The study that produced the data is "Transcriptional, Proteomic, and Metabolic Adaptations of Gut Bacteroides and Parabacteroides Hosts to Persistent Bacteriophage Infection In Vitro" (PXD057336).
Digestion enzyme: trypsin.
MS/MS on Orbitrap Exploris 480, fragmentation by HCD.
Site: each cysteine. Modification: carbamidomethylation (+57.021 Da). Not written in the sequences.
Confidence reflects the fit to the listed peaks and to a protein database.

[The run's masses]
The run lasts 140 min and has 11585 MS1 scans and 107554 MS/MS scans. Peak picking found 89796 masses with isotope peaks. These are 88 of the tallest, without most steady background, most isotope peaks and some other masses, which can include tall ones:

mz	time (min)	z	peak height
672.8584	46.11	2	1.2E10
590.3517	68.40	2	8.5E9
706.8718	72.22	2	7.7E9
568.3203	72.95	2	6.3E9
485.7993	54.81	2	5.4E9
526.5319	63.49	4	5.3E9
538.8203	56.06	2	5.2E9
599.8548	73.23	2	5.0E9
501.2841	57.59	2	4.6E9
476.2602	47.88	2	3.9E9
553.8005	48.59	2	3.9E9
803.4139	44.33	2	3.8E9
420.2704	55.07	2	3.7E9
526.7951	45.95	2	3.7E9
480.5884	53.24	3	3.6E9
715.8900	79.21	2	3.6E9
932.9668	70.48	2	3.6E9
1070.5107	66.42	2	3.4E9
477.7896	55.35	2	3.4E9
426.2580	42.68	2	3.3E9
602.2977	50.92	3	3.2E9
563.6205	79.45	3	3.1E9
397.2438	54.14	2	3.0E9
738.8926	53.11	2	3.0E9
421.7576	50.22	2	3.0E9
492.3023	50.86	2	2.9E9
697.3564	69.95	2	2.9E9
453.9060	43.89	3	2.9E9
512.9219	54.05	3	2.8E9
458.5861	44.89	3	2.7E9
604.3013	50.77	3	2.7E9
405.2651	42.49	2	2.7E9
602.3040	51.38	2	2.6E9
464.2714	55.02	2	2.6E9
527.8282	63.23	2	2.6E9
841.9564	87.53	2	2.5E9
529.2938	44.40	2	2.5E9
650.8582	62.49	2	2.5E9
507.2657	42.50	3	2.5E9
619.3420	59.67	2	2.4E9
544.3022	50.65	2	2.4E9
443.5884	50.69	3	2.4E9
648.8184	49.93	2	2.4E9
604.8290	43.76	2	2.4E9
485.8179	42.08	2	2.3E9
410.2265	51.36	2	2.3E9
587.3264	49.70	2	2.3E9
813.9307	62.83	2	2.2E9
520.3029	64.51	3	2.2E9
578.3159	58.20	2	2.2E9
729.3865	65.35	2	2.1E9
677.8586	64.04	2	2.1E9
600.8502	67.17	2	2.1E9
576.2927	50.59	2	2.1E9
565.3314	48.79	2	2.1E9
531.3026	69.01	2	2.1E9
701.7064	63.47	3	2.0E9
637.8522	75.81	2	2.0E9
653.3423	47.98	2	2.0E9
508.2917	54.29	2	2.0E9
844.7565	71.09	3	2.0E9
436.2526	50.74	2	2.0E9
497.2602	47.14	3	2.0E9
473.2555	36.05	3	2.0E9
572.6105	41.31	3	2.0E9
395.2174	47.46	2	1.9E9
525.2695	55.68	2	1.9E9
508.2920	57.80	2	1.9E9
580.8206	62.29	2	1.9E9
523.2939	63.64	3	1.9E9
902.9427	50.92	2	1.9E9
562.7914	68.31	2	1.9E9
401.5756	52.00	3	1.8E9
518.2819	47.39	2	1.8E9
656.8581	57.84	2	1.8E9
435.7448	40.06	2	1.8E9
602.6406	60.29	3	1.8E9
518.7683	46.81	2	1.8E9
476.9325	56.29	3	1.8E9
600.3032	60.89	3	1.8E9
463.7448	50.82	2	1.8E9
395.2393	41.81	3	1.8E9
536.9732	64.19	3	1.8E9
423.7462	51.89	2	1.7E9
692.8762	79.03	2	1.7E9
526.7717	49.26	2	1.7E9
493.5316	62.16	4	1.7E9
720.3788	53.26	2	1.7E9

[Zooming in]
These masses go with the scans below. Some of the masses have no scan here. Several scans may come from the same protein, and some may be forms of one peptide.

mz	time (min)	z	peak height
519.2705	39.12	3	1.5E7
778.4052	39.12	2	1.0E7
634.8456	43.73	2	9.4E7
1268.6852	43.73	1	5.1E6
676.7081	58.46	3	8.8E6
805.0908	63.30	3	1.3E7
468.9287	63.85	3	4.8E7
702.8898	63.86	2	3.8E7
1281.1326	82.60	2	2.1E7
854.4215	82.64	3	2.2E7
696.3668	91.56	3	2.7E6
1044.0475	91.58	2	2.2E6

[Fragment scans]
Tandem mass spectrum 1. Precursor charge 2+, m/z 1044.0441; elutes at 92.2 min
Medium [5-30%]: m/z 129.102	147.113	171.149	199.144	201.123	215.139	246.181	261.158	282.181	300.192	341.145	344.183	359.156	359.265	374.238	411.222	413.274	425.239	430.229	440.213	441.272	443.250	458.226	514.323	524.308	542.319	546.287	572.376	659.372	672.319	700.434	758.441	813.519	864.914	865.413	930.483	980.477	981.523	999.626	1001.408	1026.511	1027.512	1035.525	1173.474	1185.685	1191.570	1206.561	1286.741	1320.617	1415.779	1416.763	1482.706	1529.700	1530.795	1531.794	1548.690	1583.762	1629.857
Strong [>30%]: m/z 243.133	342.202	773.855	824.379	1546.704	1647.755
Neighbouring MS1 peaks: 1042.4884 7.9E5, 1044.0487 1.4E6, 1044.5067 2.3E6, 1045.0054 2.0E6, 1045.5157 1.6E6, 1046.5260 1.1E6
Matches: {"VN(deam)GSVVDETGESVIGANVLVK": "95%"}
Assigned peaks: 129.10 y1-H2O | 147.11 y1 | 246.18 y2 | 282.18 int. SVI-H2O | 300.19 int. SVI | 341.15 b4-H2O | 359.16 b4 | 359.27 y3 | 430.23 a5 | 440.21 b5-H2O | 458.23 b5 | 572.38 y5 | 672.32 b7 | 700.43 y7 | 813.52 y8 | 999.63 y10 | 1035.53 prec-NH3²⁺ | 1185.69 y12 | 1286.74 y13 | 1415.78 y14 | 1530.80 y15 | 1531.79 y15 isotope | 1629.86 y16

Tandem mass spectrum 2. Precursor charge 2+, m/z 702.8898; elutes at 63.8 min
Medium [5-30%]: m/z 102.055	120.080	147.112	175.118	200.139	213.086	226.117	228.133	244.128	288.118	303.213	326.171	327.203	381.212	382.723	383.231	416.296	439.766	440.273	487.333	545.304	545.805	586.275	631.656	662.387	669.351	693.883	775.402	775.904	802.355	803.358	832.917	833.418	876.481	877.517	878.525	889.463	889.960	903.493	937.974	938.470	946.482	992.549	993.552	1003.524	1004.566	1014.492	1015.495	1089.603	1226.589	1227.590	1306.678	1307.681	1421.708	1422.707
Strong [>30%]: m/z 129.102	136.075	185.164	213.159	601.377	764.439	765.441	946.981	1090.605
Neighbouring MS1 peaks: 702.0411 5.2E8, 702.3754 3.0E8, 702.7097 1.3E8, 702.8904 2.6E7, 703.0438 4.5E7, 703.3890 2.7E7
Matches: {"GETLKDVPAISFK": "90%"}
Assigned peaks: 102.06 immonium E | 120.08 immonium F | 129.10 y1-H2O | 147.11 y1 | 288.12 b3 | 381.21 y3 | 662.39 y6 | 693.88 prec-H2O²⁺ | 876.48 y8 | 1004.57 y9
Probably mixed in: VINLDKDSEPDIYNAIKR, 3+, precursor 701.71. Ions: 175.12 y1 | 213.16 b2 | 303.21 y2 | 327.20 b3 | 416.30 y3 | 487.33 y4 | 601.38 y5 | 764.44 y6 | 877.52 y7 | 992.55 y8 | 1089.60 y9 | 1226.59 b11

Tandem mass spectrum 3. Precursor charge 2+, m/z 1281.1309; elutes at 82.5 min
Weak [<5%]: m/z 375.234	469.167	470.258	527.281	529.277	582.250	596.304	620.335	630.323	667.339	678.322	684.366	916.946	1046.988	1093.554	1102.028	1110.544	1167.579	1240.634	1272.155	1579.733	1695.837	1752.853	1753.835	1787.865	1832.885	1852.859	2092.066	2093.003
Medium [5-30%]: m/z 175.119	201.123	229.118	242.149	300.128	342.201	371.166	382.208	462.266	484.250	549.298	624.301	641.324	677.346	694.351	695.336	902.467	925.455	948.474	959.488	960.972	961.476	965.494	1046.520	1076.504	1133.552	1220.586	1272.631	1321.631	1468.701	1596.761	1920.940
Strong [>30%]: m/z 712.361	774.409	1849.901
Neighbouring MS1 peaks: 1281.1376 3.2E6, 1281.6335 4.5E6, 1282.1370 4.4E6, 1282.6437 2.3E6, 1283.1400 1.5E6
Matches: {"DLLQGNAPGVQFTSSSGQPGASSSLR": "99%"}
Assigned peaks: 175.12 y1 | 201.12 a2 | 229.12 b2 | 242.15 int. LQ | 300.13 int. QGN | 342.20 b3 | 371.17 int. QGNA | 375.23 y3 | 382.21 int. PGVQ | 462.27 y4 | 470.26 b4 | 527.28 b5 | 529.28 int. PGVQF | 549.30 y5 | 620.34 y6 | 624.30 b6-NH3 | 630.32 int. PGVQFT | 641.32 b6 | 684.37 a7 | 694.35 b7-H2O | 695.34 b7-NH3 | 712.36 b7 | 774.41 y8 | 902.47 y9 | 916.95 y19-NH3²⁺ | 925.46 y19²⁺ | 948.47 b10-NH3 | 959.49 y10 | 960.97 y20²⁺ | 961.48 y20²⁺ isotope | 965.49 b10 | 1046.52 y11 | 1093.55 b11 | 1102.03 y23-NH3²⁺ | 1133.55 y12 | 1220.59 y13 | 1240.63 b12 | 1321.63 y14 | 1468.70 y15 | 1579.73 y16-NH3 | 1596.76 y16 | 1695.84 y17 | 1752.85 y18 | 1787.87 b18 | 1832.89 y19-NH3 | 1849.90 y19 | 1920.94 y20

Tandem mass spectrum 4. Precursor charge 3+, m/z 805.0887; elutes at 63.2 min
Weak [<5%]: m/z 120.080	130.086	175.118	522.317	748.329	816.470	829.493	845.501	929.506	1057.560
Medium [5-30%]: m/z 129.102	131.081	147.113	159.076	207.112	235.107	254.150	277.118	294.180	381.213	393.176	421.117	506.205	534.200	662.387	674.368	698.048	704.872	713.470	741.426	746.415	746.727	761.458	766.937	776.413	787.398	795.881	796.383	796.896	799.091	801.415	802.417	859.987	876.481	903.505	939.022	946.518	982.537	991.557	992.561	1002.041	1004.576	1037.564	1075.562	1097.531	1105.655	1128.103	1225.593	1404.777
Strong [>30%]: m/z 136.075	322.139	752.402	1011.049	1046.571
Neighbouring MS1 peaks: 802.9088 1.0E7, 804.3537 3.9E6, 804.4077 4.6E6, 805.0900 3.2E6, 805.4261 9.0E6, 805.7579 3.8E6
Compared with scan 2, the neutral mass is about 1008.48 Da heavier. Recurring here: that scan's y1, y3, y6, y8 and y9.
Matches: {"SAYAGSASSVKGETLKDVPAISFK": "99%"}
Assigned peaks: 120.08 immonium F | 129.10 y1-H2O | 130.09 y1-NH3 | 131.08 a2 | 136.08 immonium Y | 147.11 y1 | 159.08 b2 | 207.11 int. AY-CO | 235.11 int. AY | 294.18 y2 | 322.14 b3 | 381.21 y3 | 393.18 b4 | 662.39 y6 | 698.05 y21³⁺ | 752.40 y22³⁺ | 761.46 y7 | 766.94 y14²⁺ | 799.09 prec-H2O³⁺ | 816.47 y15²⁺ | 859.99 y16²⁺ | 876.48 y8 | 903.51 y17²⁺ | 939.02 y18²⁺ | 982.54 y19²⁺ | 1002.04 y20-H2O²⁺ | 1004.58 y9 | 1011.05 y20²⁺ | 1037.56 y21-H2O²⁺ | 1046.57 y21²⁺ | 1128.10 y22²⁺ | 1404.78 y13

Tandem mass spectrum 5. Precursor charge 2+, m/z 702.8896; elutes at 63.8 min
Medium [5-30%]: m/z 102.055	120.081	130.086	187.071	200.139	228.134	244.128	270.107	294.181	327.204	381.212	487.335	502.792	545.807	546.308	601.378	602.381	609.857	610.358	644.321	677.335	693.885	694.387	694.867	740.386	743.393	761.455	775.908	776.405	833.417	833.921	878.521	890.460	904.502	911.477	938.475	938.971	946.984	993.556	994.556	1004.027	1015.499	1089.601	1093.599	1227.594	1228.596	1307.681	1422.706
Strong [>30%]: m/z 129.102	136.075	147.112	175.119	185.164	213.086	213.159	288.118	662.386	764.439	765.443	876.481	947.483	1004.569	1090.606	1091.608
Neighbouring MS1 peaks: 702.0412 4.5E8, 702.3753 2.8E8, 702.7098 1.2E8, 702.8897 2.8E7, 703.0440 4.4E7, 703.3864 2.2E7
Same precursor as scan 2 and at about the same time. The peaks in common include that scan's b3, y1, y3, y6, y8 and y9.
Matches: {"GETLKDVPAISFK": "99%"}
Assigned peaks: 102.06 immonium E | 120.08 immonium F | 129.10 y1-H2O | 130.09 y1-NH3 | 147.11 y1 | 187.07 b2 | 270.11 b3-H2O | 288.12 b3 | 294.18 y2 | 381.21 y3 | 502.79 y9²⁺ | 609.86 y11²⁺ | 610.36 y11²⁺ isotope | 644.32 b6 | 662.39 y6 | 693.89 prec-H2O²⁺ | 694.39 prec-H2O²⁺ isotope | 743.39 b7 | 761.46 y7 | 876.48 y8 | 911.48 b9 | 1004.57 y9
Probably mixed in: VINLDKDSEPDIYNAIKR, 3+, precursor 701.71. Ions: 175.12 y1 | 213.16 b2 | 327.20 b3 | 487.34 y4 | 601.38 y5 | 764.44 y6 | 1089.60 y9

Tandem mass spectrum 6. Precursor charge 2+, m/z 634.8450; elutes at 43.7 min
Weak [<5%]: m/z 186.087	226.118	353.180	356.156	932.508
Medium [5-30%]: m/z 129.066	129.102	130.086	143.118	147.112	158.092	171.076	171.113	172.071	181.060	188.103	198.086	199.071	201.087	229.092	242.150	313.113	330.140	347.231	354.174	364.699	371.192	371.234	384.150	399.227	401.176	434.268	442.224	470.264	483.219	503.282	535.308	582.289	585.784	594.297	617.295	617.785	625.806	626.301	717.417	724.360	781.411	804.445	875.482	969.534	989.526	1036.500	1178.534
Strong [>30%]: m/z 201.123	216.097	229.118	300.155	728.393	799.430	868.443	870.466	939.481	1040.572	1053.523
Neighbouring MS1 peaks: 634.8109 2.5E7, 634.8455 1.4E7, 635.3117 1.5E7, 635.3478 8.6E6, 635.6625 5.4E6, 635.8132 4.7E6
Matches: {"VEAVAAPQQEVK": "99%"}
Assigned peaks: 129.10 y1-H2O | 130.09 y1-NH3 | 143.12 int. AV-CO | 147.11 y1 | 171.11 int. AV | 201.09 int. EA | 201.12 a2 | 226.12 int. PQ | 229.12 b2 | 242.15 int. AVA | 300.16 b3 | 354.17 int. PQQ | 364.70 y6²⁺ | 371.19 int. EAVA | 399.23 b4 | 470.26 b5 | 483.22 int. PQQE | 503.28 y4 | 582.29 int. PQQEV | 728.39 y6 | 799.43 y7 | 870.47 y8 | 969.53 y9 | 1040.57 y10
Probably mixed in: TNNASM(ox)VTSSLK, 2+, precursor 634.81. Ions: 216.10 b2 | 330.14 b3 | 347.23 y3 | 401.18 b4 | 535.31 y5 | 781.41 y7 | 868.44 y8 | 939.48 y9 | 1053.52 y10

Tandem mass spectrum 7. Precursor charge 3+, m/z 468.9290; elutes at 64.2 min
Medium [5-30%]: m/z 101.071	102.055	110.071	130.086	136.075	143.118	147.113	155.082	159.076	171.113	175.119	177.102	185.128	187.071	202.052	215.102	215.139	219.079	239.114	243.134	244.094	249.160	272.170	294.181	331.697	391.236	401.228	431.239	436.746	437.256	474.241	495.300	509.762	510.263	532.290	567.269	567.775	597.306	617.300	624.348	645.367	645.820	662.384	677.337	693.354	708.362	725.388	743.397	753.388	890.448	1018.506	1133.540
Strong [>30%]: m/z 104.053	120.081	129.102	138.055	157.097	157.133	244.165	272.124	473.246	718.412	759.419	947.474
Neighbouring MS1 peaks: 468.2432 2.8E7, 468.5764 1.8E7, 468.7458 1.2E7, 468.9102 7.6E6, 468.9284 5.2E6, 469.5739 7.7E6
The same neutral mass as scan 5, at another charge and at about the same time. Shared peaks include scan 5's b2, b7, y1, y2 and y6.
Matches: {"GETLKDVPAISFK": "90%"}
Assigned peaks: 102.06 immonium E | 120.08 immonium F | 129.10 y1-H2O | 130.09 y1-NH3 | 147.11 y1 | 159.08 a2 | 187.07 b2 | 294.18 y2 | 331.70 y6²⁺ | 662.38 y6 | 725.39 b7-H2O | 743.40 b7
Probably mixed in: IGVDAGMNLTHFK, 3+, precursor 468.24. Ions: 171.11 b2 | 431.24 y3 | 532.29 y4 | 645.37 y5 | 759.42 y6 | 947.47 y8 | 1018.51 y9 | 1133.54 y10

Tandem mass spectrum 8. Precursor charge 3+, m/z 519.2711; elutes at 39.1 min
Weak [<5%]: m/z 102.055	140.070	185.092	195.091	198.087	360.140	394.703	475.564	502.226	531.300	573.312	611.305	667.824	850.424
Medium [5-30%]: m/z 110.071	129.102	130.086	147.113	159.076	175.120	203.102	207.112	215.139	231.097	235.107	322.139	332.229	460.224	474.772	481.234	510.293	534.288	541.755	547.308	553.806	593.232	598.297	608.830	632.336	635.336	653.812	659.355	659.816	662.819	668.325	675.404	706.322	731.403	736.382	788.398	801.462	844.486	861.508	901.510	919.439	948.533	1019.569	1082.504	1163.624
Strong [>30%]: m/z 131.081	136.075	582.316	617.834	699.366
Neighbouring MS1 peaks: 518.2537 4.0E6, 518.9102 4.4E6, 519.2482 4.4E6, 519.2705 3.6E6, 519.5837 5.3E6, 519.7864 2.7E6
Against scan 4, this peptide measures about 857.45 Da lighter. Recurring here: that scan's b2, b3 and y1. Shifted by that mass, divided by the ion's charge: scan 4's y17²⁺ to 474.77 (y9²⁺ here), y18²⁺ to 510.29 (y10²⁺ here), y19²⁺ to 553.81 (y11²⁺ here), y20²⁺ to 582.32 (y12²⁺ here), y21²⁺ to 617.83 (y13²⁺ here).
Matches: {"SAYAGSASSVKGETLK": "99%"}
Assigned peaks: 102.06 immonium E | 129.10 y1-H2O | 130.09 y1-NH3 | 131.08 a2 | 136.08 immonium Y | 147.11 y1 | 159.08 b2 | 203.10 int. ET-CO | 207.11 int. AY-CO | 215.14 int. TL | 231.10 int. ET | 235.11 int. AY | 322.14 b3 | 474.77 y9²⁺ | 510.29 y10²⁺ | 547.31 y5 | 553.81 y11²⁺ | 573.31 y12-H2O²⁺ | 582.32 y12²⁺ | 608.83 y13-H2O²⁺ | 617.83 y13²⁺ | 675.40 y6 | 699.37 y14²⁺ | 861.51 y8 | 948.53 y9 | 1019.57 y10 | 1163.62 y12
Probably mixed in: HGLVSPSSVR, 2+, precursor 519.79. Ions: 175.12 y1 | 632.34 y6 | 731.40 y7 | 844.49 y8 | 901.51 y9

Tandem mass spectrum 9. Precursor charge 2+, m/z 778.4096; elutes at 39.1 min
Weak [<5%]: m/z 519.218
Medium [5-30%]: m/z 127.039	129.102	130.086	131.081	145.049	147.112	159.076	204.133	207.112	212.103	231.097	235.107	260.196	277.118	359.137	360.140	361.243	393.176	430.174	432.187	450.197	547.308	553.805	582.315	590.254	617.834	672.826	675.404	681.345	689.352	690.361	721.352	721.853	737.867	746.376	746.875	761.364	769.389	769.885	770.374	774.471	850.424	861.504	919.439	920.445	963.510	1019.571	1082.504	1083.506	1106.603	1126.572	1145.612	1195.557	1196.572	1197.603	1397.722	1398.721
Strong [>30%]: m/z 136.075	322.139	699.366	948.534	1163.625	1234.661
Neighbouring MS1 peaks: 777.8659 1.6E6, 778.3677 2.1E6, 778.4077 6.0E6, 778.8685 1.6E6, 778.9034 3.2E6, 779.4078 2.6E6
Same neutral mass as scan 8, at another charge and at about the same time. The peaks in common include that scan's y8, y9, y10, y11²⁺, y12, y12²⁺, y13²⁺ and y14²⁺.
Matches: {"SAYAGSASSVKGETLK": "90%"}
Assigned peaks: 129.10 y1-H2O | 130.09 y1-NH3 | 131.08 a2 | 136.08 immonium Y | 147.11 y1 | 159.08 b2 | 207.11 int. AY-CO | 231.10 int. ET | 235.11 int. AY | 260.20 y2 | 322.14 b3 | 361.24 y3 | 393.18 b4 | 432.19 b5-H2O | 450.20 b5 | 519.22 b6-H2O | 547.31 y5 | 553.81 y11²⁺ | 582.32 y12²⁺ | 590.25 b7-H2O | 617.83 y13²⁺ | 675.40 y6 | 690.36 y14-H2O²⁺ | 699.37 y14²⁺ | 769.39 prec-H2O²⁺ | 769.89 prec-NH3²⁺ | 774.47 y7 | 861.50 y8 | 948.53 y9 | 1019.57 y10 | 1106.60 y11 | 1145.61 y12-H2O | 1163.63 y12 | 1195.56 b13 | 1234.66 y13 | 1397.72 y14 | 1398.72 y14 isotope

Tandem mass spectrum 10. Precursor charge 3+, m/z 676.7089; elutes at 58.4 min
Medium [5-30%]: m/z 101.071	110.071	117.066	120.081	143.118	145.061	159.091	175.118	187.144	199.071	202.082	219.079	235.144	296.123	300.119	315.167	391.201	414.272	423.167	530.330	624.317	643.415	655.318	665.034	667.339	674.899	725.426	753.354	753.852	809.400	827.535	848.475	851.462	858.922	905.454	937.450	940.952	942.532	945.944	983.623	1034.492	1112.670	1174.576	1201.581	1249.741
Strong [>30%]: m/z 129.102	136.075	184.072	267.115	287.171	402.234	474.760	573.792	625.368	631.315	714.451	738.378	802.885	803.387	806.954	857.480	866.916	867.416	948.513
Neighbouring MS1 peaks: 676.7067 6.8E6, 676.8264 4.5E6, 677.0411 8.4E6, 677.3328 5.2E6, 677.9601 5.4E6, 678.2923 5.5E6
Matches: {"GSGLTYTVHEGVIAIKPASK": "99%"}
Assigned peaks: 110.07 immonium H | 117.07 a2 | 129.10 y1-H2O | 136.08 immonium Y | 145.06 b2 | 184.07 b3-H2O | 202.08 b3 | 287.17 y3-H2O | 315.17 b4 | 402.23 y4 | 414.27 y8²⁺ | 530.33 y5 | 625.37 y12²⁺ | 643.42 y6 | 674.90 y13²⁺ | 714.45 y7 | 725.43 y14²⁺ | 806.95 y15²⁺ | 827.54 y8 | 848.48 y16-H2O²⁺ | 857.48 y16²⁺ | 942.53 y18²⁺ | 983.62 y10 | 1112.67 y11 | 1201.58 b12 | 1249.74 y12

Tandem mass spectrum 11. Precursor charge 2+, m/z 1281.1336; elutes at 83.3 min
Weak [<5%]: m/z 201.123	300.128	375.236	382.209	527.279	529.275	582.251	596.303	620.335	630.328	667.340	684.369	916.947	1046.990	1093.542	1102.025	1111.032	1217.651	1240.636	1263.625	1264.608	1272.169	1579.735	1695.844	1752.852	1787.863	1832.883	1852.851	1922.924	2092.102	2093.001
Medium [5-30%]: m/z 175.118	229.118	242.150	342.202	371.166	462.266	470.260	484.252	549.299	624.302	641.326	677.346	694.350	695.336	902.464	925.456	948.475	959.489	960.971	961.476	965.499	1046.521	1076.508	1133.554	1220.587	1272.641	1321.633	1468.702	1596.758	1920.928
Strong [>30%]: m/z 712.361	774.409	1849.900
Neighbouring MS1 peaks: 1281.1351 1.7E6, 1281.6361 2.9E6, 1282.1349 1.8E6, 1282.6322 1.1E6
The same precursor as scan 3. The peaks in common include that scan's y14, y15, y16, y18, y19, y19²⁺, y20 and y20²⁺.
Matches: {"DLLQGNAPGVQFTSSSGQPGASSSLR": "99%"}
Assigned peaks: 175.12 y1 | 201.12 a2 | 229.12 b2 | 242.15 int. LQ | 300.13 int. QGN | 342.20 b3 | 371.17 int. QGNA | 375.24 y3 | 382.21 int. PGVQ | 462.27 y4 | 470.26 b4 | 527.28 b5 | 529.28 int. PGVQF | 549.30 y5 | 620.34 y6 | 624.30 b6-NH3 | 630.33 int. PGVQFT | 641.33 b6 | 684.37 a7 | 694.35 b7-H2O | 695.34 b7-NH3 | 712.36 b7 | 774.41 y8 | 902.46 y9 | 916.95 y19-NH3²⁺ | 925.46 y19²⁺ | 948.48 b10-NH3 | 959.49 y10 | 960.97 y20²⁺ | 961.48 y20²⁺ isotope | 965.50 b10 | 1046.52 y11 | 1102.03 y23-NH3²⁺ | 1133.55 y12 | 1220.59 y13 | 1240.64 b12 | 1321.63 y14 | 1468.70 y15 | 1579.74 y16-NH3 | 1596.76 y16 | 1752.85 y18 | 1787.86 b18 | 1832.88 y19-NH3 | 1849.90 y19 | 1920.93 y20

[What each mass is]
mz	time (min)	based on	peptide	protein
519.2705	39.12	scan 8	SAYAGSASSVKGETLK	SusC/RagA family TonB-linked outer membrane protein (A0A415N0U0)
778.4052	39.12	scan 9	SAYAGSASSVKGETLK	SusC/RagA family TonB-linked outer membrane protein (A0A415N0U0)
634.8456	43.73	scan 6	VEAVAAPQQEVK	SusC/RagA family TonB-linked outer membrane protein (A0A415N0U0)
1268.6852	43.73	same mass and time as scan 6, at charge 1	VEAVAAPQQEVK	SusC/RagA family TonB-linked outer membrane protein (A0A415N0U0)
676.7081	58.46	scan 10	GSGLTYTVHEGVIAIKPASK	SusC/RagA family TonB-linked outer membrane protein (A0A415N0U0)
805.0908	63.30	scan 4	SAYAGSASSVKGETLKDVPAISFK	SusC/RagA family TonB-linked outer membrane protein (A0A415N0U0)
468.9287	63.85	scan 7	GETLKDVPAISFK	SusC/RagA family TonB-linked outer membrane protein (A0A415N0U0)
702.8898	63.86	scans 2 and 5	GETLKDVPAISFK	SusC/RagA family TonB-linked outer membrane protein (A0A415N0U0)
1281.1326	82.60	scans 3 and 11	DLLQGNAPGVQFTSSSGQPGASSSLR	SusC/RagA family TonB-linked outer membrane protein (A0A415N0U0)
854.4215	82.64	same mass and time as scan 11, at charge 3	DLLQGNAPGVQFTSSSGQPGASSSLR	SusC/RagA family TonB-linked outer membrane protein (A0A415N0U0)
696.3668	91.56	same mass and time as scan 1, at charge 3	VN(deam)GSVVDETGESVIGANVLVK	SusC/RagA family TonB-linked outer membrane protein (A0A415N0U0)
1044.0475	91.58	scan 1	VN(deam)GSVVDETGESVIGANVLVK	SusC/RagA family TonB-linked outer membrane protein (A0A415N0U0)

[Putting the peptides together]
- Scans 1, 2, 3, 4, 5, 6, 7, 8, 9, 10 and 11: 7 peptides of SusC/RagA family TonB-linked outer membrane protein (DWX27_19520, A0A415N0U0, Bacteroides intestinalis). These scans cover residues 100-152 and 222-271 of its 1118 residues.